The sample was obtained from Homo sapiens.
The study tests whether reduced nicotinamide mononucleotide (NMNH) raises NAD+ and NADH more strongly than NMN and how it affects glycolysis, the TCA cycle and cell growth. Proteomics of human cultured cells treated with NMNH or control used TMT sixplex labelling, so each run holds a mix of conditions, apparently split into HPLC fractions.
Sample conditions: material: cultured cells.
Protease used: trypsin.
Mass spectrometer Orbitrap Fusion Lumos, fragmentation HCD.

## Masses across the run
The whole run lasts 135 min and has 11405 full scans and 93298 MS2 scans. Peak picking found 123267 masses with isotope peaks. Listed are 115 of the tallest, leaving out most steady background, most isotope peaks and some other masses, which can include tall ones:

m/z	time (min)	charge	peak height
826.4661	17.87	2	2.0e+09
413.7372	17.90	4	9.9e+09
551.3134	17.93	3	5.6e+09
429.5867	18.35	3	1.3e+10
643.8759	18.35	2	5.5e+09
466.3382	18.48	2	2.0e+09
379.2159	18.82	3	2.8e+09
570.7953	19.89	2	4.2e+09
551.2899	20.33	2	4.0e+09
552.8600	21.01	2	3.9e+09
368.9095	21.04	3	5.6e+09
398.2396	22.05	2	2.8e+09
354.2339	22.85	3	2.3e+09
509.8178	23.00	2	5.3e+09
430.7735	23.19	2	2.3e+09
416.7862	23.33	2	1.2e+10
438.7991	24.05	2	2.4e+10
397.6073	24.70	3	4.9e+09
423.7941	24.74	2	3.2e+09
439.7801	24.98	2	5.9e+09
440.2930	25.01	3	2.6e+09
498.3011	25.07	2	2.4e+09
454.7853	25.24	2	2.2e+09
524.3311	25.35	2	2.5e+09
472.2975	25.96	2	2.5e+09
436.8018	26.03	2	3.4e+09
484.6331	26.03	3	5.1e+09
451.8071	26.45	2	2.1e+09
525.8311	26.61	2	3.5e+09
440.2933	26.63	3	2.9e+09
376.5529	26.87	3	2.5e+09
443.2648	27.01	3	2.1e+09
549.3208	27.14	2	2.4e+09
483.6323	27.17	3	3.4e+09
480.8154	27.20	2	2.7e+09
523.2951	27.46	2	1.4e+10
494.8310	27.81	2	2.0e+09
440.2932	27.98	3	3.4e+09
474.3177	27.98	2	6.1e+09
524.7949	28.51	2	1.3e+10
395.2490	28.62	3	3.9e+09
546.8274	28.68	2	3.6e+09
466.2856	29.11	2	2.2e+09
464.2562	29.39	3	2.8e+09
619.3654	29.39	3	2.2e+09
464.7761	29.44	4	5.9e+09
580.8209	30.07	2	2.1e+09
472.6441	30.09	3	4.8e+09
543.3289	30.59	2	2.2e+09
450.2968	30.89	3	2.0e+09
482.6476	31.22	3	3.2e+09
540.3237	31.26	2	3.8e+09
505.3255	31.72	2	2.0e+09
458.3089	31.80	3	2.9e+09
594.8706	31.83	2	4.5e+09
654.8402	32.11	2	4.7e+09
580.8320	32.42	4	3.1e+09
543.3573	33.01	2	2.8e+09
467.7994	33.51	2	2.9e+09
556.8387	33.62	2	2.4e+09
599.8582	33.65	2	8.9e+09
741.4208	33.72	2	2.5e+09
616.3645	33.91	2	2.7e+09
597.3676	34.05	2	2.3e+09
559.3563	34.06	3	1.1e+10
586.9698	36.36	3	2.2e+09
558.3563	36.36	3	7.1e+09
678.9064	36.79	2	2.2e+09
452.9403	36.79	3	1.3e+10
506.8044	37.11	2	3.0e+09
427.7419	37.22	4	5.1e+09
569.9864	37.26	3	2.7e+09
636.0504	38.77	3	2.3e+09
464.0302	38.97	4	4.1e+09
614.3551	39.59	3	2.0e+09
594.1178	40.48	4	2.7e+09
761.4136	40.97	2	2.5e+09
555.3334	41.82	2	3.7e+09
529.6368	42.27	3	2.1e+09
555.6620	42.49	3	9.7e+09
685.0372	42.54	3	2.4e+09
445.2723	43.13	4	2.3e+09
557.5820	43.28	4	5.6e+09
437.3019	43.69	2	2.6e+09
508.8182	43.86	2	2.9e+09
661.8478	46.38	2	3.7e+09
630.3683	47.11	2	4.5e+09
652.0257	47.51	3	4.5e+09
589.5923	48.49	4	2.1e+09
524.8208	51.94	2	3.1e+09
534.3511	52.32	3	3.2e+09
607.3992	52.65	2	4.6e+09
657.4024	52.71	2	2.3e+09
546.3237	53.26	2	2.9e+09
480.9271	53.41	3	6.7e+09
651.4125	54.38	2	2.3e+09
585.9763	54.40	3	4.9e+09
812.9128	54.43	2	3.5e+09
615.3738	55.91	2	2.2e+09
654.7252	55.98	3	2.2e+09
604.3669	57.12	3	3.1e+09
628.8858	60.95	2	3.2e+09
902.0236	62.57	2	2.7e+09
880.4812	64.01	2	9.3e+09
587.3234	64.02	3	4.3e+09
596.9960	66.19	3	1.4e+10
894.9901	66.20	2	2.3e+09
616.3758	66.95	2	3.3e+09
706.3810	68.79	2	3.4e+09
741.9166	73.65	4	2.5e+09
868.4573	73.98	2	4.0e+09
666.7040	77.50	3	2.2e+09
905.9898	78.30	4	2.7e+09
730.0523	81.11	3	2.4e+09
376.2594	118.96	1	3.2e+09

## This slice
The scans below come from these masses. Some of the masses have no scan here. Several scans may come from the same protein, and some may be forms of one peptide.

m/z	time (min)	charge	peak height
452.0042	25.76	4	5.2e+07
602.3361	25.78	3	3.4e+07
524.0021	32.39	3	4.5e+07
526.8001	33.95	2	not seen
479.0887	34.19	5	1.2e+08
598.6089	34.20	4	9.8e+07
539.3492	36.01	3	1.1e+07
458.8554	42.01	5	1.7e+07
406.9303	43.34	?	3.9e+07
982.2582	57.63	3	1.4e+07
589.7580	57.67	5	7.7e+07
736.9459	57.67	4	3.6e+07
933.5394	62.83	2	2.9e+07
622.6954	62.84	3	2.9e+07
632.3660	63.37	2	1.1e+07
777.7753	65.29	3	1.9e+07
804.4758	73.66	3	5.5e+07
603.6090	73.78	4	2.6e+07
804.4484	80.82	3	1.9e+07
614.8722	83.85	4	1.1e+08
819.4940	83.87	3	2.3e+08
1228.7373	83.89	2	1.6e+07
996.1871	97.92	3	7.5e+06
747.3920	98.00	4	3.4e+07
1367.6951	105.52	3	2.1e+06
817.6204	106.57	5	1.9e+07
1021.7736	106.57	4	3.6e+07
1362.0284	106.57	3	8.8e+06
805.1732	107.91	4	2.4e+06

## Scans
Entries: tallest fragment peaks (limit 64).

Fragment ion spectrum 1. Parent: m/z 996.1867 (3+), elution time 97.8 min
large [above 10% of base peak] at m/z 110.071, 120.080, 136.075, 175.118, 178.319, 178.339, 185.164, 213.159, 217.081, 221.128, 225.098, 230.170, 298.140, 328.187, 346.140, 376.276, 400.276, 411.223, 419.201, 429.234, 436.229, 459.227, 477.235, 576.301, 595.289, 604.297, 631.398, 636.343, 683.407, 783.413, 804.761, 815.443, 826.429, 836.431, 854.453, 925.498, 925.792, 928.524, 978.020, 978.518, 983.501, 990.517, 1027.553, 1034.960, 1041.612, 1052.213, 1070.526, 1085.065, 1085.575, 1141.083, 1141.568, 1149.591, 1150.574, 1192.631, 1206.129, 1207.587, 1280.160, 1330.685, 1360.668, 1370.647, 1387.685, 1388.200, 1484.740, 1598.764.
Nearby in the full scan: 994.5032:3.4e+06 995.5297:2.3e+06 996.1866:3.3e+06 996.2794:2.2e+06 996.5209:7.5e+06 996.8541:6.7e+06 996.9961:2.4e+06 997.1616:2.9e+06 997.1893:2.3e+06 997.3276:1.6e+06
ID: LVDTFLEDVK(+229.16)NLYHSEAFSINFR (99%)
Protein: Alpha-1-antiproteinase (SERPINA1, P34955, Bos taurus), a common contaminant
Annotated peaks:
m/z 1070.526: y9
m/z 185.164: a2
m/z 1207.587: y10
m/z 230.170: tag ion
m/z 854.453: y7
m/z 1206.129: y18^2
m/z 1027.553: y15^2
m/z 1149.591: y17^2
m/z 110.071: imm H
m/z 983.501: y8
m/z 1370.647: y11
m/z 213.159: b2
m/z 1085.575: y16^2 13C
m/z 120.080: imm F
m/z 978.518: y14^2 13C
m/z 175.118: y1
m/z 328.187: b3
m/z 783.413: y6
m/z 1085.065: y16^2
m/z 217.081: internal DT
m/z 477.235: internal DTFL
m/z 636.343: y5
m/z 429.234: b4
m/z 604.297: y10^2
m/z 1141.083: y17-NH3^2
m/z 136.075: imm Y
m/z 978.020: y14^2
m/z 411.223: b4-H2O
m/z 576.301: b5
m/z 419.201: y3-NH3
m/z 595.289: y10-H2O^2
m/z 225.098: internal HS
m/z 990.517: precursor-NH3^3
m/z 836.431: y7-H2O
m/z 436.229: y3

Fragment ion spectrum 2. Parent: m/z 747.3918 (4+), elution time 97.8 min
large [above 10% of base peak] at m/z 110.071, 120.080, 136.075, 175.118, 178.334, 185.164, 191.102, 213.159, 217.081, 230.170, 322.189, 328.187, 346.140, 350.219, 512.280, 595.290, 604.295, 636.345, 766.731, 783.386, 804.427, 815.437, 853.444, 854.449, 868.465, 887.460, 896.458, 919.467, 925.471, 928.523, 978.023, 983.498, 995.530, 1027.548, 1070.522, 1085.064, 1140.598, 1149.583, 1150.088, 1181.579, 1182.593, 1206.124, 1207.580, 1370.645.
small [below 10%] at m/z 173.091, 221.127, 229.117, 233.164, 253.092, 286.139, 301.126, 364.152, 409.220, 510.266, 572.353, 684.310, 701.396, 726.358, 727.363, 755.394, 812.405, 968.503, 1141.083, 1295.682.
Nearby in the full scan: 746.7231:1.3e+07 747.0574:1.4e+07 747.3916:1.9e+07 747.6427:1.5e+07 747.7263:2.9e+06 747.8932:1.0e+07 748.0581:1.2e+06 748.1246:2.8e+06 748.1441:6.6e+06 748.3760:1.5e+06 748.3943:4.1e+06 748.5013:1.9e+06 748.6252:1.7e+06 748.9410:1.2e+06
The same neutral mass as scan 1, at another charge and at about the same time. Recurring here: scan 1's y10, y10^2, y11, y14^2, y15^2, y16^2, y17^2 and y18^2.
ID: LVDTFLEDVK(+229.16)NLYHSEAFSINFR (99%)
Protein: Alpha-1-antiproteinase (SERPINA1, P34955, Bos taurus), a common contaminant
Annotated peaks:
m/z 185.164: a2
m/z 1070.522: y9
m/z 1207.580: y10
m/z 110.071: imm H
m/z 120.080: imm F
m/z 925.471: y21^3
m/z 854.449: y7
m/z 604.295: y10^2
m/z 346.140: internal DTF-H2O
m/z 983.498: y8
m/z 1150.088: y17^2 13C
m/z 213.159: b2
m/z 230.170: tag ion
m/z 636.345: y5
m/z 978.023: y14^2
m/z 136.075: imm Y
m/z 804.427: y18^3
m/z 1206.124: y18^2
m/z 1370.645: y11
m/z 595.290: y10-H2O^2
m/z 1149.583: y17^2
m/z 217.081: internal DT
m/z 853.444: y19^3
m/z 322.189: y2
m/z 1085.064: y16^2
m/z 1027.548: y15^2
m/z 175.118: y1
m/z 766.731: y17^3
m/z 328.187: b3
m/z 1140.598: y17-H2O^2
m/z 1141.083: y17-NH3^2
m/z 701.396: internal EDVK(+229.16)
m/z 364.152: internal DTF
m/z 301.126: internal YH

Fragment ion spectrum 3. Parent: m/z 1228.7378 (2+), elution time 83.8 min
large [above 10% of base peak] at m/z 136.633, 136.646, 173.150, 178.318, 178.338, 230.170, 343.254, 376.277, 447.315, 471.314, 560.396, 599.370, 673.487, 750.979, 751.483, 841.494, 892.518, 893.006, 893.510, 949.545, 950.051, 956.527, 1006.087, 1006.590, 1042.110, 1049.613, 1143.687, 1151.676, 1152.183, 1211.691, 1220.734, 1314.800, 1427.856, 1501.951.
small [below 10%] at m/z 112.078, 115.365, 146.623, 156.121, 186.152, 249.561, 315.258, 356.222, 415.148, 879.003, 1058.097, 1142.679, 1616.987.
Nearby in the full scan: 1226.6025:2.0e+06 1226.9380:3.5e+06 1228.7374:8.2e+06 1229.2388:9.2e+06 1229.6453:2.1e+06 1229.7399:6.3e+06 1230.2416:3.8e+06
ID: (+229.16)-LQQLEDK(+229.16)LNNELLAK(+229.16) (99%)
Protein: Alpha-1-antiproteinase (SERPINA1, P34955, Bos taurus), a common contaminant
Annotated peaks:
m/z 230.170: tag ion
m/z 376.277: y1
m/z 447.315: y2
m/z 956.527: b6
m/z 560.396: y3
m/z 471.314: b2
m/z 599.370: b3
m/z 343.254: b1
m/z 841.494: b5
m/z 1143.687: y8
m/z 750.979: y9^2
m/z 673.487: y4
m/z 315.258: a1

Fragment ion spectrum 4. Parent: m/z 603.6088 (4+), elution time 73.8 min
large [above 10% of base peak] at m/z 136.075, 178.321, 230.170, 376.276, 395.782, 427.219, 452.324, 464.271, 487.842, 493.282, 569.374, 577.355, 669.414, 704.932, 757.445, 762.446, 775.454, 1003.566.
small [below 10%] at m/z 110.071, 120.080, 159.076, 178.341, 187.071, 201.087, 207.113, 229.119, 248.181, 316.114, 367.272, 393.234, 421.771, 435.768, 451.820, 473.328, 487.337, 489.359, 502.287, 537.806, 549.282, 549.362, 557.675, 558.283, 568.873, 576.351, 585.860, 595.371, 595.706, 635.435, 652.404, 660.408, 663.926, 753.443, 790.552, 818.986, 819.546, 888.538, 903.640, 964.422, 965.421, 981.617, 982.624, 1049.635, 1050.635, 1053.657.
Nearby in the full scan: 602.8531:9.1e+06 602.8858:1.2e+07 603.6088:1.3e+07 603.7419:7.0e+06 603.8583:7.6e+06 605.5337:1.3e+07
ID: (+229.16)-YAIPTIDAEAYAIGK(+229.16)K(+229.16) (99%)
Protein: E3 ubiquitin-protein ligase RBBP6 (RBBP6, Q7Z6E9)
Annotated peaks:
m/z 577.355: b3
m/z 569.374: y6^2
m/z 487.842: y5^2
m/z 395.782: y3^2
m/z 452.324: y4^2
m/z 762.446: y10^2
m/z 427.219: internal PTID
m/z 775.454: b5
m/z 464.271: b2
m/z 376.276: y1
m/z 669.414: y8^2
m/z 230.170: tag ion
m/z 704.932: y9^2
m/z 757.445: b5-H2O
m/z 136.075: imm Y
m/z 1003.566: b7
m/z 888.538: b6
m/z 790.552: y3
m/z 549.362: a3
m/z 818.986: y11^2
m/z 316.114: internal DAE
m/z 201.087: internal AE
m/z 367.272: y2^2
m/z 393.234: b1
m/z 159.076: internal DA-CO
m/z 187.071: internal DA
m/z 753.443: y10-H2O^2
m/z 903.640: y4
m/z 660.408: y8-H2O^2
m/z 229.119: internal ID

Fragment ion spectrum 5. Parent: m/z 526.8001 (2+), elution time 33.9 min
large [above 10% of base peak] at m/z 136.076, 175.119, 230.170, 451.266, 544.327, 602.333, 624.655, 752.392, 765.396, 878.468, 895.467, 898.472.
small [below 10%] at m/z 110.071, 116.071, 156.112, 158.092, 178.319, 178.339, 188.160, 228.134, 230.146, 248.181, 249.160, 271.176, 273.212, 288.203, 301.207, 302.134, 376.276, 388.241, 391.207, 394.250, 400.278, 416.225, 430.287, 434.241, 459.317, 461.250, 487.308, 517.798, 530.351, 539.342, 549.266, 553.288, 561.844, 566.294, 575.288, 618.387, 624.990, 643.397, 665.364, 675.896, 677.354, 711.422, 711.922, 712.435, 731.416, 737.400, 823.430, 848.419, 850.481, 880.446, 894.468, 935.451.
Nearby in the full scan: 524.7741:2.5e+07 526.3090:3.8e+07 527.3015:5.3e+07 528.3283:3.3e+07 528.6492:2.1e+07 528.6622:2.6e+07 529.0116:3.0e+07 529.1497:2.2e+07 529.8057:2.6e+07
ID: (+229.16)-ASVDYIR (99%)
Protein: Transcription factor E3 (TFE3, P19532) (or a close relative)
Annotated peaks:
m/z 602.333: b4
m/z 451.266: y3
m/z 175.119: y1
m/z 765.396: b5
m/z 230.170: tag ion
m/z 136.076: imm Y
m/z 752.392: y6
m/z 301.207: b1
m/z 487.308: b3
m/z 158.092: y1-NH3
m/z 388.241: b2
m/z 737.400: a5
m/z 271.176: y2-NH3
m/z 273.212: a1
m/z 434.241: y3-NH3
m/z 288.203: y2
m/z 549.266: y4-NH3
m/z 517.798: precursor-H2O^2
m/z 566.294: y4
m/z 459.317: a3
m/z 302.134: internal SVD
m/z 665.364: y5

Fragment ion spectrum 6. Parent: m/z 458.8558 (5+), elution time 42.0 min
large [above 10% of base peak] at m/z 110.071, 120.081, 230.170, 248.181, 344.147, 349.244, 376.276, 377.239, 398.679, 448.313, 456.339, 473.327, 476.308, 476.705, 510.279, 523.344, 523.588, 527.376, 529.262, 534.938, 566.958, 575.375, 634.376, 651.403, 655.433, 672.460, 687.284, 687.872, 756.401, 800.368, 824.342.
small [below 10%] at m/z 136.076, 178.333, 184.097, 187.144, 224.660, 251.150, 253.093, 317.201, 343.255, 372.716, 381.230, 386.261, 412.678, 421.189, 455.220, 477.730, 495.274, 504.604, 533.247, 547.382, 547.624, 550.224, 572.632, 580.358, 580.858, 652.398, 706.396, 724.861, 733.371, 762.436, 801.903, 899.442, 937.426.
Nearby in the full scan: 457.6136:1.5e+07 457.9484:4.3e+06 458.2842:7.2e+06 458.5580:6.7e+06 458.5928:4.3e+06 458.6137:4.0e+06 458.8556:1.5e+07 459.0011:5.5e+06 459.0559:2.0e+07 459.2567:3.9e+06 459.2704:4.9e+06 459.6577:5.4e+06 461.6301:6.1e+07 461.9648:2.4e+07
ID: (+229.16)-FVVIHDRYDHQQFK(+229.16) (99%)
Protein: DNA methyltransferase 1-associated protein 1 (DMAP1, Q9NPF5)
Annotated peaks:
m/z 476.308: b2
m/z 376.276: y1
m/z 377.239: b1
m/z 230.170: tag ion
m/z 523.344: y2
m/z 110.071: imm H
m/z 575.375: b3
m/z 687.872: b9^2
m/z 120.081: imm F
m/z 349.244: a1
m/z 448.313: a2
m/z 651.403: y3
m/z 634.376: y3-NH3
m/z 756.401: b10^2
m/z 534.938: y10^3
m/z 550.224: internal DRYD
m/z 762.436: y4-NH3
m/z 251.150: internal IH
m/z 136.076: imm Y
m/z 801.903: y10^2
m/z 253.093: internal HD
m/z 733.371: y9^2
m/z 572.632: y11^3
m/z 547.382: a3
m/z 724.861: y9-NH3^2
m/z 504.604: b10^3

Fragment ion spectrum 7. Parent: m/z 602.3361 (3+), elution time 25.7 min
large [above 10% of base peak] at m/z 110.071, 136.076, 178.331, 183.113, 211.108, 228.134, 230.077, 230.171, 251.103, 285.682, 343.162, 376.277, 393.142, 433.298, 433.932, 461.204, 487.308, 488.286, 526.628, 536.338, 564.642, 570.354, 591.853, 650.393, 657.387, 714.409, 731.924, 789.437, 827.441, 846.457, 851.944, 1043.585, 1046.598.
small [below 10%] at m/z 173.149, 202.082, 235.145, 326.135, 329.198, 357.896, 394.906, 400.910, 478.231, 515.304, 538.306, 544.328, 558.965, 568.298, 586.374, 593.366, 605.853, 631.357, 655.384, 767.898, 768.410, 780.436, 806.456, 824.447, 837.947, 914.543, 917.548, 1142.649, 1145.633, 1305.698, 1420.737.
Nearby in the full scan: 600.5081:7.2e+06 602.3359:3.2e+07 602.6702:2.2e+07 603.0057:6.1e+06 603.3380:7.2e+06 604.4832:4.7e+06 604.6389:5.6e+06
ID: INDYVEK(+229.16)GSHGK(+229.16) (99%)
Protein: Alpha-1-antiproteinase (SERPINA1, P34955, Bos taurus), a common contaminant
Annotated peaks:
m/z 433.298: y2
m/z 230.171: tag ion
m/z 650.393: y8^2
m/z 536.338: y6^2
m/z 343.162: b3
m/z 714.409: y5
m/z 789.437: y10^2
m/z 731.924: y9^2
m/z 570.354: y3
m/z 285.682: y3^2
m/z 846.457: y11^2
m/z 136.076: imm Y
m/z 488.286: y9^3
m/z 393.142: internal NDY
m/z 110.071: imm H
m/z 376.277: y1
m/z 564.642: y11^3
m/z 230.077: internal ND
m/z 657.387: y4
m/z 228.134: b2
m/z 591.853: y7-H2O^2
m/z 487.308: internal EK(+229.16)
m/z 526.628: y10^3
m/z 211.108: b2-NH3
m/z 586.374: internal VEK(+229.16)
m/z 329.198: y4^2
m/z 780.436: y10-H2O^2
m/z 544.328: internal EK(+229.16)G
m/z 837.947: y11-NH3^2
m/z 631.357: internal EK(+229.16)GS
m/z 202.082: internal ND-CO
m/z 326.135: b3-NH3

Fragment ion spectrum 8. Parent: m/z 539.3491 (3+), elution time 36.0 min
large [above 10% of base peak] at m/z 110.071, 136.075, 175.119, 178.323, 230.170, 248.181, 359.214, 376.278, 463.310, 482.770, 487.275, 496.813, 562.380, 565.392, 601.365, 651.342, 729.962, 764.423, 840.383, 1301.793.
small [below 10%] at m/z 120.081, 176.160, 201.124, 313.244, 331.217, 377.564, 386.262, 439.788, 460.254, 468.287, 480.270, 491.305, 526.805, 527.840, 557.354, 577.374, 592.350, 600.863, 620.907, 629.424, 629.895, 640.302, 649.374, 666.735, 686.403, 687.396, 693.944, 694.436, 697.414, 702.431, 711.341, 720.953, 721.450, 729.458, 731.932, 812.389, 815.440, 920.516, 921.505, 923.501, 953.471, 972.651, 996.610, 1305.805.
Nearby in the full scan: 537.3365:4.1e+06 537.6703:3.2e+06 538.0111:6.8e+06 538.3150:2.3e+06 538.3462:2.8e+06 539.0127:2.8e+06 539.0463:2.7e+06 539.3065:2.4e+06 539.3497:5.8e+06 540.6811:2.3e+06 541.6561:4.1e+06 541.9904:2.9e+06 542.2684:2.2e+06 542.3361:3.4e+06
ID: (+229.16)-EQPLK(+229.16)VSK(+229.16) (99%)
Protein: Alpha-1-antiproteinase (SERPINA1, P34955, Bos taurus), a common contaminant
Annotated peaks:
m/z 230.170: tag ion
m/z 376.278: y1
m/z 487.275: b2
m/z 359.214: b1
m/z 565.392: y6^2
m/z 463.310: y2
m/z 562.380: y3
m/z 620.907: y7-NH3^2
m/z 629.424: y7^2
m/z 527.840: b5^2
m/z 331.217: a1
m/z 577.374: b6^2
m/z 697.414: b4

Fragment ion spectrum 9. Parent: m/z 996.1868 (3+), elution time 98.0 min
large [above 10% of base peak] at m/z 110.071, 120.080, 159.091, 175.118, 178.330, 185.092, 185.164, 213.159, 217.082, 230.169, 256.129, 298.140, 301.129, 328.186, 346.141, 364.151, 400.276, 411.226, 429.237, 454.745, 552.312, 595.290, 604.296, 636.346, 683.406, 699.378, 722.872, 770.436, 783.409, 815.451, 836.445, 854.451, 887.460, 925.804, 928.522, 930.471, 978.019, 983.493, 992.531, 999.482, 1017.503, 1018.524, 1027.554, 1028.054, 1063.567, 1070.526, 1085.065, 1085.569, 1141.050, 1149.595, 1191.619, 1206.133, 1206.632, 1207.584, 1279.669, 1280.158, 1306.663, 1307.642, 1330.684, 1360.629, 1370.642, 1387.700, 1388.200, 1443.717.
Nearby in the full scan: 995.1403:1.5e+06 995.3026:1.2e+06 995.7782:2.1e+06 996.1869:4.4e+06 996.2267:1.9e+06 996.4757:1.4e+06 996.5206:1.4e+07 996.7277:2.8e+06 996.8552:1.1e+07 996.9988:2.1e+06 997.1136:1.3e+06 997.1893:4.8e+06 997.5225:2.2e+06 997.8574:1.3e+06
Same precursor as scan 1 and at about the same time. Recurring here: scan 1's y10, y10^2, y11, y14^2, y15^2, y16^2, y17^2 and y18^2.
ID: LVDTFLEDVK(+229.16)NLYHSEAFSINFR (99%)
Protein: Alpha-1-antiproteinase (SERPINA1, P34955, Bos taurus), a common contaminant
Annotated peaks:
m/z 1070.526: y9
m/z 185.164: a2
m/z 1206.632: y18^2 13C
m/z 230.169: tag ion
m/z 1207.584: y10
m/z 1388.200: y21^2 13C
m/z 1028.054: y15^2 13C
m/z 983.493: y8
m/z 854.451: y7
m/z 1149.595: y17^2
m/z 110.071: imm H
m/z 1206.133: y18^2
m/z 120.080: imm F
m/z 1027.554: y15^2
m/z 213.159: b2
m/z 978.019: y14^2
m/z 1085.569: y16^2 13C
m/z 1370.642: y11
m/z 1387.700: y21^2
m/z 604.296: y10^2
m/z 328.186: b3
m/z 175.118: y1
m/z 783.409: y6
m/z 346.141: internal DTF-H2O
m/z 429.237: b4
m/z 217.082: internal DT
m/z 364.151: internal DTF
m/z 636.346: y5
m/z 836.445: y7-H2O
m/z 595.290: y10-H2O^2
m/z 411.226: b4-H2O
m/z 1085.065: y16^2
m/z 1279.669: y19^2
m/z 301.129: internal YH

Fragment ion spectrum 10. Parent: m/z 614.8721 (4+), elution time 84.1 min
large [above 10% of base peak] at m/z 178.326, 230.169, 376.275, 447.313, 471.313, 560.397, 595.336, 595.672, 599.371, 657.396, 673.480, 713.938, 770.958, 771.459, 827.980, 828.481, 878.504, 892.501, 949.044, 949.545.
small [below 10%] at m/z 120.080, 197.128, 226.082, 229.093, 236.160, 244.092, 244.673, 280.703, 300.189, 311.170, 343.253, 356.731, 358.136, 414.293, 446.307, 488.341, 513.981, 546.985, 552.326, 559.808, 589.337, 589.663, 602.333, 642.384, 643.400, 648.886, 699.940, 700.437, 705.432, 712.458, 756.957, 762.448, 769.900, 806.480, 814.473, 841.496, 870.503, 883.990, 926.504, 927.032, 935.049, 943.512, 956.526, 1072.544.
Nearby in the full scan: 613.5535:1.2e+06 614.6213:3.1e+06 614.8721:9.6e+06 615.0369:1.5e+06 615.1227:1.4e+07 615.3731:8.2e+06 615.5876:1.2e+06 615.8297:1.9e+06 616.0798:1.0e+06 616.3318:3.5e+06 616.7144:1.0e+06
Same neutral mass as scan 3, at another charge and at about the same time. Shared peaks include that scan's b2, b3, b5, b6, y1, y2, y3 and y4.
ID: (+229.16)-LQQLEDK(+229.16)LNNELLAK(+229.16) (99%)
Protein: Alpha-1-antiproteinase (SERPINA1, P34955, Bos taurus), a common contaminant
Annotated peaks:
m/z 447.313: y2
m/z 560.397: y3
m/z 892.501: b11^2
m/z 376.275: y1
m/z 599.371: b3
m/z 657.396: b7^2
m/z 828.481: b10^2 13C
m/z 713.938: b8^2
m/z 771.459: b9^2 13C
m/z 230.169: tag ion
m/z 827.980: b10^2
m/z 949.545: b12^2 13C
m/z 673.480: y4
m/z 770.958: b9^2
m/z 471.313: b2
m/z 949.044: b12^2
m/z 956.526: b6
m/z 343.253: b1
m/z 712.458: b4
m/z 883.990: b11-NH3^2
m/z 602.333: internal EDK(+229.16)
m/z 841.496: b5
m/z 762.448: b9-NH3^2
m/z 648.886: b7-NH3^2
m/z 229.093: internal NN
m/z 244.092: internal NE
m/z 358.136: internal NNE
m/z 226.082: internal NE-H2O
m/z 280.703: y3^2

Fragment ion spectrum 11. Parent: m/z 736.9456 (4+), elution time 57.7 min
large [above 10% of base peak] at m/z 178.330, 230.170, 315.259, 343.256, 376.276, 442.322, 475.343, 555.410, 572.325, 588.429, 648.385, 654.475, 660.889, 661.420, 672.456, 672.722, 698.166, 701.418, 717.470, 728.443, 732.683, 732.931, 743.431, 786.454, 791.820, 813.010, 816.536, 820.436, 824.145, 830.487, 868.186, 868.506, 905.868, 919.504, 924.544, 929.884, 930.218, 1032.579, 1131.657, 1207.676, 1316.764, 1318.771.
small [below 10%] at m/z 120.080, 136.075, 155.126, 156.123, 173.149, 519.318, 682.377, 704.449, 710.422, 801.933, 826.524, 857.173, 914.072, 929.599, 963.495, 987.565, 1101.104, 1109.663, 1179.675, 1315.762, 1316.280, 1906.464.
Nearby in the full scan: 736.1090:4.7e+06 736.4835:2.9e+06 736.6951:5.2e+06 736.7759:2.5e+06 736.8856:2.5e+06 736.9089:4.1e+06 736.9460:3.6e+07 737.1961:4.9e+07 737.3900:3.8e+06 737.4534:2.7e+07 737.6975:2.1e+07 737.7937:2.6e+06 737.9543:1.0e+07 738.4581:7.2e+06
ID: (+229.16)-INDYVEK(+229.16)GSHGK(+229.16)IVELVK(+229.16) (99%)
Protein: Alpha-1-antiproteinase (SERPINA1, P34955, Bos taurus), a common contaminant
Annotated peaks:
m/z 230.170: tag ion
m/z 572.325: b3
m/z 376.276: y1
m/z 791.820: y15^3
m/z 343.256: b1
m/z 672.722: b12^3
m/z 816.536: y5
m/z 672.456: y8^2
m/z 786.454: b15^3
m/z 717.470: y4
m/z 475.343: y2
m/z 315.259: a1
m/z 732.931: precursor-NH3^4 13C
m/z 588.429: y3
m/z 743.431: b14^3
m/z 824.145: b16^3
m/z 813.010: y11^2
m/z 661.420: y12^3
m/z 660.889: b7^2
m/z 732.683: precursor-NH3^4
m/z 868.186: y17^3
m/z 963.495: b6
m/z 857.173: b17^3
m/z 704.449: y13^3
m/z 710.422: b13^3
m/z 136.075: imm Y

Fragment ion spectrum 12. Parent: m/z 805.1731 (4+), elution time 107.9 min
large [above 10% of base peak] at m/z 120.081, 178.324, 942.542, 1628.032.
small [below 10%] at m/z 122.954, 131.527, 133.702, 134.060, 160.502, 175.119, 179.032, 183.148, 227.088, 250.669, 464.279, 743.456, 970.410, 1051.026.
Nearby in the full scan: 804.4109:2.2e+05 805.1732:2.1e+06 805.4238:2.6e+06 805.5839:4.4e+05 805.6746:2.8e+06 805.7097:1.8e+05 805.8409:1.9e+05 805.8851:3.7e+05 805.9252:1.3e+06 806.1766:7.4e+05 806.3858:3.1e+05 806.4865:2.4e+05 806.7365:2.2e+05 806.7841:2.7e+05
ID: unidentified

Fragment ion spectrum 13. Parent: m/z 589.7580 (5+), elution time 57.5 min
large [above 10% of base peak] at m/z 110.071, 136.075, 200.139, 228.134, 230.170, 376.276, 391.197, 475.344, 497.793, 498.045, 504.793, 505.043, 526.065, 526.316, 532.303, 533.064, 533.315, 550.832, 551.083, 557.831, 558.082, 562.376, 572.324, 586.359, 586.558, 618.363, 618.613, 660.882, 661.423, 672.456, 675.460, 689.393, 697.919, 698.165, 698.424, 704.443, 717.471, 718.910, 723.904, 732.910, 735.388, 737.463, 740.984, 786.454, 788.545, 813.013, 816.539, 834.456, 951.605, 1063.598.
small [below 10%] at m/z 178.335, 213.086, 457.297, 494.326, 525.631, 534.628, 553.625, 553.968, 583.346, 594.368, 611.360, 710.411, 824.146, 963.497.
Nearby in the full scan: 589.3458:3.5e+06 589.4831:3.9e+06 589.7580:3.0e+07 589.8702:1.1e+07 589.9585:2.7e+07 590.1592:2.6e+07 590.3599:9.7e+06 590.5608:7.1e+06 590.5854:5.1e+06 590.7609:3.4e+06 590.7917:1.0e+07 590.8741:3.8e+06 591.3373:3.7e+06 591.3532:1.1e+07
Same neutral mass as scan 11, in a different charge state and at about the same time. The peaks in common include that scan's y1, y2, y4, y5, y8^2, y11^2, y12^3 and y13^3.
ID: (+229.16)-INDYVEK(+229.16)GSHGK(+229.16)IVELVK(+229.16) (99%)
Protein: Alpha-1-antiproteinase (SERPINA1, P34955, Bos taurus), a common contaminant
Annotated peaks:
m/z 376.276: y1
m/z 572.324: b3
m/z 475.344: y2
m/z 136.075: imm Y
m/z 672.456: y8^2
m/z 717.471: y4
m/z 230.170: tag ion
m/z 735.388: b4
m/z 704.443: y13^3
m/z 732.910: b9^2
m/z 786.454: b15^3
m/z 586.359: precursor-NH3^5
m/z 816.539: y5
m/z 737.463: y14^3
m/z 740.984: y9^2
m/z 689.393: b8^2
m/z 110.071: imm H
m/z 661.423: y12^3
m/z 813.013: y11^2
m/z 660.882: b7^2
m/z 723.904: b9-H2O^2
m/z 834.456: b5
m/z 586.558: precursor-NH3^5 13C
m/z 457.297: b2
m/z 824.146: b16^3
m/z 963.497: b6
m/z 494.326: y9^3
m/z 534.628: b10^3
m/z 710.411: b13^3

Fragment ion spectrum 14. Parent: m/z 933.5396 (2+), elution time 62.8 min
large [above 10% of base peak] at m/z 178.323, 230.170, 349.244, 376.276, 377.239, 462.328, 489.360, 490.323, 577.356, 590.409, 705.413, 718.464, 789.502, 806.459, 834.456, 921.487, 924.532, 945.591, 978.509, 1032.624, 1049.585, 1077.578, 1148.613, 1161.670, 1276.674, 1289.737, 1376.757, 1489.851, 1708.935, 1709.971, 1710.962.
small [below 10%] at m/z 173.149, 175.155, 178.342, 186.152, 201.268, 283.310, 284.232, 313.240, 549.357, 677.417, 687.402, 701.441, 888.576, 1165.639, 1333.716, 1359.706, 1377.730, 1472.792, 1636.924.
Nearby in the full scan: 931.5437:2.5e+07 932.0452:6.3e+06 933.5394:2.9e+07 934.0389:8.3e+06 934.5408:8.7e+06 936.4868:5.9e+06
ID: (+229.16)-FLSQESGVAQTLK(+229.16) (99%)
Protein: Rho GTPase-activating protein 18 (ARHGAP18, Q8N392)
Annotated peaks:
m/z 230.170: tag ion
m/z 377.239: b1
m/z 376.276: y1
m/z 490.323: b2
m/z 834.456: b5
m/z 789.502: y5
m/z 1077.578: b8
m/z 978.509: b7
m/z 590.409: y3
m/z 577.356: b3
m/z 1032.624: y8
m/z 1376.757: y11
m/z 705.413: b4
m/z 924.532: precursor-H2O^2
m/z 1148.613: b9
m/z 349.244: a1
m/z 489.360: y2
m/z 1276.674: b10
m/z 718.464: y4
m/z 921.487: b6
m/z 945.591: y7
m/z 1161.670: y9
m/z 462.328: a2
m/z 1049.585: a8
m/z 1489.851: y12
m/z 806.459: a5
m/z 1289.737: y10
m/z 677.417: a4
m/z 1377.730: b11
m/z 701.441: y4-NH3
m/z 888.576: y6
m/z 1472.792: b12-H2O
m/z 1359.706: b11-H2O
m/z 687.402: b4-H2O
m/z 549.357: a3

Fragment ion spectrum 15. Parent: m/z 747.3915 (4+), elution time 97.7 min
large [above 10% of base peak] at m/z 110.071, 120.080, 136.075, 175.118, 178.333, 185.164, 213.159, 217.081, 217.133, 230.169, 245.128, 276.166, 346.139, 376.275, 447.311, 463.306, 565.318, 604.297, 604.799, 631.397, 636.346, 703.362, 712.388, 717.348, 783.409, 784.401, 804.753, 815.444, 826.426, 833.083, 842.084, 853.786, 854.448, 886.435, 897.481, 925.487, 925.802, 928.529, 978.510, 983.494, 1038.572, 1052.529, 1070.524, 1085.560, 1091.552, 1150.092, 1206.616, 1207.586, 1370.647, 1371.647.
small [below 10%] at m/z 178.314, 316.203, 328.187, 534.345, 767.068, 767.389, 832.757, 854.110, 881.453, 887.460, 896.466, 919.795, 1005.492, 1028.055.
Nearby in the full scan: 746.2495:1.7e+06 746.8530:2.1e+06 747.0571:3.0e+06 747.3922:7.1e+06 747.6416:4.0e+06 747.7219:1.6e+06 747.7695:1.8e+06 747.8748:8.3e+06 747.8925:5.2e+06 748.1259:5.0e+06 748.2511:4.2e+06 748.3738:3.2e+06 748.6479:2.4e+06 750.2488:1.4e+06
The same precursor as scan 2 and at about the same time. Shared peaks include scan 2's y1, y5, y7, y8, y9, y10, y10^2 and y11.
ID: LVDTFLEDVK(+229.16)NLYHSEAFSINFR (90%)
Protein: Alpha-1-antiproteinase (SERPINA1, P34955, Bos taurus), a common contaminant
Annotated peaks:
m/z 120.080: imm F
m/z 185.164: a2
m/z 1070.524: y9
m/z 110.071: imm H
m/z 1207.586: y10
m/z 230.169: tag ion
m/z 854.448: y7
m/z 983.494: y8
m/z 136.075: imm Y
m/z 783.409: y6
m/z 213.159: b2
m/z 784.401: b18^3
m/z 604.799: y10^2 13C
m/z 1371.647: y11 13C
m/z 604.297: y10^2
m/z 636.346: y5
m/z 1370.647: y11
m/z 175.118: y1
m/z 328.187: b3

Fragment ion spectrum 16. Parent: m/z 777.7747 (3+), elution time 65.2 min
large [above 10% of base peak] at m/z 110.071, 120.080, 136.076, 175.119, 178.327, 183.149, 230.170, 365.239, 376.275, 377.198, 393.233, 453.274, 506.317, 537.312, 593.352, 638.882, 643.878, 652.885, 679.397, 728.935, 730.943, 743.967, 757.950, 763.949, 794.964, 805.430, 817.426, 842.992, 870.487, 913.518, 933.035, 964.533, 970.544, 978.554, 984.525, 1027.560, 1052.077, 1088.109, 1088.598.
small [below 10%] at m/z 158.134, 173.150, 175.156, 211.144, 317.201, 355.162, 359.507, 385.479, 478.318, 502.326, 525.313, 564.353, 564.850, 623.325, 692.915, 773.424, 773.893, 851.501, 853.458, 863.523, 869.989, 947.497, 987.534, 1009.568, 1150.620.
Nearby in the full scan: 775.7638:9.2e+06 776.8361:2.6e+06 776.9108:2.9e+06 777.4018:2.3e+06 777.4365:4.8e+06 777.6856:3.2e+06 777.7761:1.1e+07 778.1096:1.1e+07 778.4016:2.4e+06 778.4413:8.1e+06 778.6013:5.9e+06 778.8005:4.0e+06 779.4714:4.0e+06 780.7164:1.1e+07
ID: (+229.16)-YISPDAAK(+229.16)PIPITEAMR (99%)
Protein: A-kinase anchor protein 10, mitochondrial (AKAP10, O43572)
Annotated peaks:
m/z 230.170: tag ion
m/z 1027.560: y9
m/z 652.885: b8^2
m/z 763.949: y12^2
m/z 817.426: y7
m/z 393.233: b1
m/z 805.430: b5
m/z 175.119: y1
m/z 757.950: b10^2
m/z 593.352: b3
m/z 506.317: b2
m/z 136.076: imm Y
m/z 913.518: y15^2
m/z 870.487: y14^2 13C
m/z 377.198: y3
m/z 365.239: a1
m/z 183.149: internal PI-CO
m/z 643.878: b8-H2O^2
m/z 947.497: b7
m/z 692.915: y10^2
m/z 869.989: y14^2
m/z 211.144: internal PI
m/z 478.318: a2
m/z 355.162: internal PDAA

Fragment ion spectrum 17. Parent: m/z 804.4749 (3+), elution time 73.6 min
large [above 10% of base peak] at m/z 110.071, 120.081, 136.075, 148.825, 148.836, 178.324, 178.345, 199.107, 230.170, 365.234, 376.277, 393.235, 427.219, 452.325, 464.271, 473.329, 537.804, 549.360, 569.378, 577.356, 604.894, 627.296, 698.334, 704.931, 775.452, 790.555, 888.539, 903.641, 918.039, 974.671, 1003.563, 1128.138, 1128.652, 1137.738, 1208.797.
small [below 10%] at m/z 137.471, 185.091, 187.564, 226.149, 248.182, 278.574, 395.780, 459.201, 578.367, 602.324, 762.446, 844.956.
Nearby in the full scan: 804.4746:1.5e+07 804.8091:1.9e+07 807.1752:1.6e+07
The same neutral mass as scan 4, in a different charge state and at about the same time. Shared peaks include that scan's y1, y3, y3^2, y4, y4^2, y6^2, y9^2 and y10^2.
ID: (+229.16)-YAIPTIDAEAYAIGK(+229.16)K(+229.16) (99%)
Protein: E3 ubiquitin-protein ligase RBBP6 (RBBP6, Q7Z6E9)
Annotated peaks:
m/z 577.356: b3
m/z 918.039: y13^2
m/z 464.271: b2
m/z 230.170: tag ion
m/z 790.555: y3
m/z 376.277: y1
m/z 393.235: b1
m/z 704.931: y9^2
m/z 903.641: y4
m/z 427.219: internal PTID
m/z 974.671: y5
m/z 136.075: imm Y
m/z 569.378: y6^2
m/z 775.452: b5
m/z 604.894: y7^2
m/z 1003.563: b7
m/z 1137.738: y6
m/z 888.539: b6
m/z 452.325: y4^2
m/z 549.360: a3
m/z 365.234: a1
m/z 627.296: internal PTIDAE
m/z 199.107: internal PT
m/z 395.780: y3^2
m/z 762.446: y10^2

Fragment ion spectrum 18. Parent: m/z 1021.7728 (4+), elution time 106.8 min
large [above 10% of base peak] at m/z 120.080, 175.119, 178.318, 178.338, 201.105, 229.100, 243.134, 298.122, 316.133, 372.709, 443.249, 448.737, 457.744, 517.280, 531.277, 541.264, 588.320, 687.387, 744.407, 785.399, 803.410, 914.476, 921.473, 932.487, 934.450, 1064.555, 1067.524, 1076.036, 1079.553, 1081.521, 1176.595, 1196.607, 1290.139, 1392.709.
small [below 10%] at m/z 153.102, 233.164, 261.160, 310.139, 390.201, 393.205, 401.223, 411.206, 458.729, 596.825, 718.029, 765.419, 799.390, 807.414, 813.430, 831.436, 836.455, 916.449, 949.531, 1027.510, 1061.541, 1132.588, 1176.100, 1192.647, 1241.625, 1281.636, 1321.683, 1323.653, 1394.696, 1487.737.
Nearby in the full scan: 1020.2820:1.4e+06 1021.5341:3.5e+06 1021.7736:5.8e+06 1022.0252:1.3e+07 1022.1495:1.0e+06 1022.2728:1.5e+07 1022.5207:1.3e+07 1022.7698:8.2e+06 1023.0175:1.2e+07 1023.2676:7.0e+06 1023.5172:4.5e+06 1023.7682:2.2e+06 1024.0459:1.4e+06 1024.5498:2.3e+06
ID: (+229.16)-GTEAVGSTFLEAIPMSLPPDVEFNRPFLC(+57.02)ILYDR (99%)
Protein: Alpha-1-antiproteinase (SERPINA1, P34955, Bos taurus), a common contaminant
Annotated peaks:
m/z 1290.139: y21^2
m/z 921.473: y14^2
m/z 1076.036: y17^2
m/z 120.080: imm F
m/z 175.119: y1
m/z 914.476: b8-H2O
m/z 932.487: b8
m/z 1079.553: b9
m/z 687.387: b5
m/z 588.320: b4
m/z 316.133: internal PMS
m/z 1176.595: y19^2 13C
m/z 1067.524: y17-NH3^2
m/z 243.134: internal LE
m/z 298.122: internal PMS-H2O
m/z 744.407: b6
m/z 1196.607: y9
m/z 201.105: internal PM-CO
m/z 1392.709: b12
m/z 229.100: internal PM
m/z 517.280: b3
m/z 1321.683: b11
m/z 1027.510: y16^2
m/z 1281.636: y21-NH3^2
m/z 233.164: internal FL-CO
m/z 831.436: b7
m/z 261.160: internal FL
m/z 1176.100: y19^2
m/z 813.430: b7-H2O
m/z 1061.541: b9-H2O
m/z 1192.647: b10
m/z 1241.625: y20^2
m/z 1132.588: y18^2
m/z 390.201: internal FLE
m/z 411.206: y6-H2O^2
m/z 310.139: internal PPD
m/z 807.414: y12^2

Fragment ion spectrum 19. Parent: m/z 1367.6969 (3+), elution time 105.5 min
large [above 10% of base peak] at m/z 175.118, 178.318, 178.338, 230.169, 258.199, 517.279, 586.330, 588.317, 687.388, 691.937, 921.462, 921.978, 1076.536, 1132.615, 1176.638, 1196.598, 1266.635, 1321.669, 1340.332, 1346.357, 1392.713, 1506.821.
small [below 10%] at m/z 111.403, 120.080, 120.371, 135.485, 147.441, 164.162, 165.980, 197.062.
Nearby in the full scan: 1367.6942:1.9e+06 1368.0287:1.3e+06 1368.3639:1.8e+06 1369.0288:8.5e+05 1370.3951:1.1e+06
ID: (+229.16)-GTEAVGSTFLEAIPM(+15.99)SLPPDVEFNRPFLC(+57.02)ILYDR isolated at M+1 (55%)
Protein: Alpha-1-antiproteinase (SERPINA1, P34955, Bos taurus), a common contaminant, if the peptide is right
Annotated peaks:
m/z 921.462: y14^2
m/z 175.118: y1
m/z 588.317: b4
m/z 517.279: b3
m/z 1392.713: b12
m/z 687.388: b5
m/z 1321.669: b11
m/z 230.169: tag ion
m/z 1196.598: y9
m/z 120.080: imm F

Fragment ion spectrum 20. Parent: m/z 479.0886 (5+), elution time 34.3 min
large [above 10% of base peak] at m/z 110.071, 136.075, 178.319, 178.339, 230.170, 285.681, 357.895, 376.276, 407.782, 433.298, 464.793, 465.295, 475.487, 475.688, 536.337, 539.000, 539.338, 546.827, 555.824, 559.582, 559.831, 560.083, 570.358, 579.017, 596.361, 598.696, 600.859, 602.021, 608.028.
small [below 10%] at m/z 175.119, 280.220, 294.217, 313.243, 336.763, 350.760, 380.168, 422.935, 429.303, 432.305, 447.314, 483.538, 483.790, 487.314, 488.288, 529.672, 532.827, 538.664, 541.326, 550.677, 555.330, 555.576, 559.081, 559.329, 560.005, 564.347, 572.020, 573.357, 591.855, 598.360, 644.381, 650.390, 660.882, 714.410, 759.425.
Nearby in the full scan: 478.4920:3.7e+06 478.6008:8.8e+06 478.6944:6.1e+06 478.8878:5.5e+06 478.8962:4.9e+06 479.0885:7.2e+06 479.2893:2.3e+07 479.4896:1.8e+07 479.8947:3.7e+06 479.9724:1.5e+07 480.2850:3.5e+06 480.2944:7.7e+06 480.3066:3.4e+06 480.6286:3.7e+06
Relative to scan 7, this peptide measures about 586.42 Da heavier. Recurring here: scan 7's y1, y2, y3, y3^2, y5, y6^2, y8^2 and y9^3.
ID: (+229.16)-K(+229.16)INDYVEK(+229.16)GSHGK(+229.16) (99%)
Protein: Alpha-1-antiproteinase (SERPINA1, P34955, Bos taurus), a common contaminant
Annotated peaks:
m/z 465.295: b4^2
m/z 433.298: y2
m/z 230.170: tag ion
m/z 110.071: imm H
m/z 546.827: b5^2
m/z 608.028: b10^3
m/z 376.276: y1
m/z 285.681: y3^2
m/z 579.017: b9^3
m/z 136.075: imm Y
m/z 475.487: precursor-H2O^5
m/z 600.859: y7^2
m/z 596.361: b6^2
m/z 570.358: y3
m/z 475.688: precursor-NH3^5
m/z 407.782: b3^2
m/z 536.337: y6^2
m/z 357.895: y6^3
m/z 650.390: y8^2
m/z 294.217: b1^2
m/z 560.005: b8^3
m/z 660.882: b7^2
m/z 714.410: y5
m/z 350.760: b2^2
m/z 488.288: y9^3
m/z 591.855: y7-H2O^2

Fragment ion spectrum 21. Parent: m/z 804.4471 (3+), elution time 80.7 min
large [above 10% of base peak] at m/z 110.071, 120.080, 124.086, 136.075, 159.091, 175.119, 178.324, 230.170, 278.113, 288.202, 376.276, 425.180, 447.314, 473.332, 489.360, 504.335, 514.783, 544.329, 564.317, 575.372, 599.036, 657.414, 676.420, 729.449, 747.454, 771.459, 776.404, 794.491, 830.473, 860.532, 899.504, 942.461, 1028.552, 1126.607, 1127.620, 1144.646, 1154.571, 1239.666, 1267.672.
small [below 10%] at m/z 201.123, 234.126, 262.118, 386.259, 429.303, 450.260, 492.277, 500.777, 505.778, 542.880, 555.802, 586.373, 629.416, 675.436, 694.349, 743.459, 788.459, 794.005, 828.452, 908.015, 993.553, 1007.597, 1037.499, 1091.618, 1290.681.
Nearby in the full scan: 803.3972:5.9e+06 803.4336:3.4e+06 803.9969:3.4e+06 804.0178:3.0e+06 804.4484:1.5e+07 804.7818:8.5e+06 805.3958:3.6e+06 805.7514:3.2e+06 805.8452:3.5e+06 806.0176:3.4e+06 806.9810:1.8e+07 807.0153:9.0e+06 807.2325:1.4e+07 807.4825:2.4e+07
ID: AK(+229.16)DINQEVYNFLATAGAK(+229.16) (99%)
Protein: Aconitate hydratase, mitochondrial (ACO2, Q99798)
Annotated peaks:
m/z 504.335: y3
m/z 376.276: y1
m/z 230.170: tag ion
m/z 676.420: y5
m/z 747.454: y6
m/z 776.404: b11^2
m/z 136.075: imm Y
m/z 575.372: y4
m/z 120.080: imm F
m/z 1127.620: b8
m/z 1028.552: b7
m/z 447.314: y2
m/z 860.532: y7
m/z 544.329: b3
m/z 514.783: b7^2
m/z 657.414: b4
m/z 771.459: b5
m/z 564.317: b8^2
m/z 278.113: internal YN
m/z 729.449: y6-H2O
m/z 425.180: internal YNF
m/z 899.504: b6
m/z 1290.681: b9
m/z 450.260: b6^2
m/z 234.126: internal NF-CO
m/z 262.118: internal NF
m/z 429.303: b2
m/z 1007.597: y8
m/z 586.373: internal K(+229.16)DI
m/z 694.349: b10-NH3^2
m/z 629.416: a4
m/z 555.802: b8-NH3^2
m/z 743.459: a5
m/z 505.778: b7-H2O^2

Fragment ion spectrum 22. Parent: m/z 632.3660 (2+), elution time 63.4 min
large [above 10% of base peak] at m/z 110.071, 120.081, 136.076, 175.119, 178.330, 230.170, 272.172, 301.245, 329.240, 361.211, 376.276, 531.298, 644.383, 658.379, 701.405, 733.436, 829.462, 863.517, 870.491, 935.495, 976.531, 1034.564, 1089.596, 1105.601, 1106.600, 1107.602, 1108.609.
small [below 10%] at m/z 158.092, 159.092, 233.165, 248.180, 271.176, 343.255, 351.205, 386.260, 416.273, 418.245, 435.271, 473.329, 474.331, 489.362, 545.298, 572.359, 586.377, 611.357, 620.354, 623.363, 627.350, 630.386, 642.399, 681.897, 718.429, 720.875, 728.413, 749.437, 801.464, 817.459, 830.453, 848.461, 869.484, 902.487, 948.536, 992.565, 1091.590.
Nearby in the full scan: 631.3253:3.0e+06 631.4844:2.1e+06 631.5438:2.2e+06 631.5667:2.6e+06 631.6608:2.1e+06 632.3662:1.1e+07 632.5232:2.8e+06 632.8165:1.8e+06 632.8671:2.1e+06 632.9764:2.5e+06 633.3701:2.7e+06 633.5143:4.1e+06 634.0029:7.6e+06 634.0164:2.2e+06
ID: (+229.16)-VSDLGQFIR (99%)
Protein: A-kinase anchor protein 10, mitochondrial (AKAP10, O43572)
Annotated peaks:
m/z 230.170: tag ion
m/z 733.436: y6
m/z 531.298: b3
m/z 829.462: b6
m/z 175.119: y1
m/z 935.495: y8
m/z 976.531: b7
m/z 120.081: imm F
m/z 644.383: b4
m/z 701.405: b5
m/z 329.240: b1
m/z 301.245: a1
m/z 801.464: a6
m/z 418.245: y3-NH3
m/z 271.176: y2-NH3
m/z 948.536: a7
m/z 623.363: precursor-H2O^2
m/z 158.092: y1-NH3
m/z 620.354: y5
m/z 848.461: y7
m/z 416.273: b2
m/z 830.453: y7-H2O
m/z 435.271: y3

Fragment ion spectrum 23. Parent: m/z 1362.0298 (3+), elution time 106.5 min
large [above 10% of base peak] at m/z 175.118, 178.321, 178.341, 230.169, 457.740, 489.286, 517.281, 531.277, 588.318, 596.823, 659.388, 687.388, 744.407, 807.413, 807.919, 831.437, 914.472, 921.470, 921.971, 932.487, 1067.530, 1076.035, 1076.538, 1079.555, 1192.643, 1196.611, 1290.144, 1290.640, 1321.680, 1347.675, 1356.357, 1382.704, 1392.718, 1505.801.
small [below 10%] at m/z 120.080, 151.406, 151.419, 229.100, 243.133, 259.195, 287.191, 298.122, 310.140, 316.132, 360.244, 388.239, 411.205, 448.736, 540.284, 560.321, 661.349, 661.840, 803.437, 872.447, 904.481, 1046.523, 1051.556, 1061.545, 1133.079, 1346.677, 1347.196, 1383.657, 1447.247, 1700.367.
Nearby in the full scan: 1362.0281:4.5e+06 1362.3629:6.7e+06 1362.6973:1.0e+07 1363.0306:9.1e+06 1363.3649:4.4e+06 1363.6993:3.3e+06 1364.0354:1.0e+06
Same neutral mass as scan 18, at another charge and at about the same time. The peaks in common include scan 18's b11, b12, y1, y9, y12^2, y14^2, y17^2 and y21^2.
ID: (+229.16)-GTEAVGSTFLEAIPMSLPPDVEFNRPFLC(+57.02)ILYDR (99%)
Protein: Alpha-1-antiproteinase (SERPINA1, P34955, Bos taurus), a common contaminant
Annotated peaks:
m/z 921.971: y14^2 13C
m/z 921.470: y14^2
m/z 175.118: y1
m/z 588.318: b4
m/z 687.388: b5
m/z 517.281: b3
m/z 1290.640: y21^2 13C
m/z 1076.538: y17^2 13C
m/z 1392.718: b12
m/z 1076.035: y17^2
m/z 1321.680: b11
m/z 932.487: b8
m/z 1079.555: b9
m/z 1505.801: b13
m/z 1196.611: y9
m/z 914.472: b8-H2O
m/z 744.407: b6
m/z 230.169: tag ion
m/z 1290.144: y21^2
m/z 831.437: b7
m/z 1067.530: y17-NH3^2
m/z 807.919: y12^2 13C
m/z 807.413: y12^2
m/z 1192.643: b10
m/z 659.388: a5
m/z 489.286: a3
m/z 1356.357: precursor-NH3^3
m/z 120.080: imm F
m/z 298.122: internal PMS-H2O
m/z 316.132: internal PMS
m/z 388.239: b2
m/z 287.191: b1
m/z 1061.545: b9-H2O
m/z 560.321: a4
m/z 411.205: y6-H2O^2
m/z 1051.556: a9
m/z 243.133: internal LE
m/z 360.244: a2
m/z 310.140: internal PPD
m/z 259.195: a1
m/z 1346.677: y22^2
m/z 229.100: internal PM

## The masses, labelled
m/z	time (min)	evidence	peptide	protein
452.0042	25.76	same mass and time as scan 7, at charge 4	INDYVEK(+229.16)GSHGK(+229.16)	SERPINA1 of Bos taurus, a contaminant
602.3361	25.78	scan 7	INDYVEK(+229.16)GSHGK(+229.16)	SERPINA1 of Bos taurus, a contaminant
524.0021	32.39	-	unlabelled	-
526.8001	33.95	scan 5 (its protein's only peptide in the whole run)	(+229.16)-ASVDYIR	TFE3 (or a close relative) (rests on one peptide)
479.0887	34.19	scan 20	(+229.16)-K(+229.16)INDYVEK(+229.16)GSHGK(+229.16)	SERPINA1 of Bos taurus, a contaminant
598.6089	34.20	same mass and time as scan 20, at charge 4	(+229.16)-K(+229.16)INDYVEK(+229.16)GSHGK(+229.16)	SERPINA1 of Bos taurus, a contaminant
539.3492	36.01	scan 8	(+229.16)-EQPLK(+229.16)VSK(+229.16)	SERPINA1 of Bos taurus, a contaminant
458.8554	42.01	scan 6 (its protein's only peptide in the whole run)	(+229.16)-FVVIHDRYDHQQFK(+229.16)	DMAP1 (rests on one peptide)
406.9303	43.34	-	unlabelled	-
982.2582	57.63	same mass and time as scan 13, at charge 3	(+229.16)-INDYVEK(+229.16)GSHGK(+229.16)IVELVK(+229.16)	SERPINA1 of Bos taurus, a contaminant
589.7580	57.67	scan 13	(+229.16)-INDYVEK(+229.16)GSHGK(+229.16)IVELVK(+229.16)	SERPINA1 of Bos taurus, a contaminant
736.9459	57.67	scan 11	(+229.16)-INDYVEK(+229.16)GSHGK(+229.16)IVELVK(+229.16)	SERPINA1 of Bos taurus, a contaminant
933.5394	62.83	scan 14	(+229.16)-FLSQESGVAQTLK(+229.16)	ARHGAP18
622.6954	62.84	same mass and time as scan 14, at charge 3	(+229.16)-FLSQESGVAQTLK(+229.16)	ARHGAP18
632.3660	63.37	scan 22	(+229.16)-VSDLGQFIR	AKAP10
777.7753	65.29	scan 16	(+229.16)-YISPDAAK(+229.16)PIPITEAMR	AKAP10
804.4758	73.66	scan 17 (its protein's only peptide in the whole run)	(+229.16)-YAIPTIDAEAYAIGK(+229.16)K(+229.16)	RBBP6 (rests on one peptide)
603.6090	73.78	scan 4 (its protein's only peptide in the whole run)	(+229.16)-YAIPTIDAEAYAIGK(+229.16)K(+229.16)	RBBP6 (rests on one peptide)
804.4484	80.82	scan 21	AK(+229.16)DINQEVYNFLATAGAK(+229.16)	ACO2
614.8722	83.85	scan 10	(+229.16)-LQQLEDK(+229.16)LNNELLAK(+229.16)	SERPINA1 of Bos taurus, a contaminant
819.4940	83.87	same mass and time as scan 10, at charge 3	(+229.16)-LQQLEDK(+229.16)LNNELLAK(+229.16)	SERPINA1 of Bos taurus, a contaminant
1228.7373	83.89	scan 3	(+229.16)-LQQLEDK(+229.16)LNNELLAK(+229.16)	SERPINA1 of Bos taurus, a contaminant
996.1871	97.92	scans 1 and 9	LVDTFLEDVK(+229.16)NLYHSEAFSINFR	SERPINA1 of Bos taurus, a contaminant
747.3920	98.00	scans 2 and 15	LVDTFLEDVK(+229.16)NLYHSEAFSINFR	SERPINA1 of Bos taurus, a contaminant
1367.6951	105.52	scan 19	(+229.16)-GTEAVGSTFLEAIPM(+15.99)SLPPDVEFNRPFLC(+57.02)ILYDR isolated at M+1 (uncertain)	SERPINA1 of Bos taurus, a contaminant, if the peptide is right
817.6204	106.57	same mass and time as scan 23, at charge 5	(+229.16)-GTEAVGSTFLEAIPMSLPPDVEFNRPFLC(+57.02)ILYDR	SERPINA1 of Bos taurus, a contaminant
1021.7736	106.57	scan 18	(+229.16)-GTEAVGSTFLEAIPMSLPPDVEFNRPFLC(+57.02)ILYDR	SERPINA1 of Bos taurus, a contaminant
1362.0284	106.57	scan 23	(+229.16)-GTEAVGSTFLEAIPMSLPPDVEFNRPFLC(+57.02)ILYDR	SERPINA1 of Bos taurus, a contaminant
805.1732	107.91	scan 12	unlabelled	-

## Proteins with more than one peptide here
- Scans 1, 2, 3, 7, 8, 9, 10, 11, 13, 15, 18, 20 and 23: 7 peptides of Alpha-1-antiproteinase (SERPINA1, P34955, Bos taurus), a common contaminant. These scans cover residues 148-170, 178-196, 282-296, 346-353 and 366-399 of its 416 residues. Scan 19 may belong here too.
- Scans 16 and 22: 2 peptides of A-kinase anchor protein 10, mitochondrial (AKAP10, O43572). These scans cover residues 305-321 and 591-599 of its 662 residues.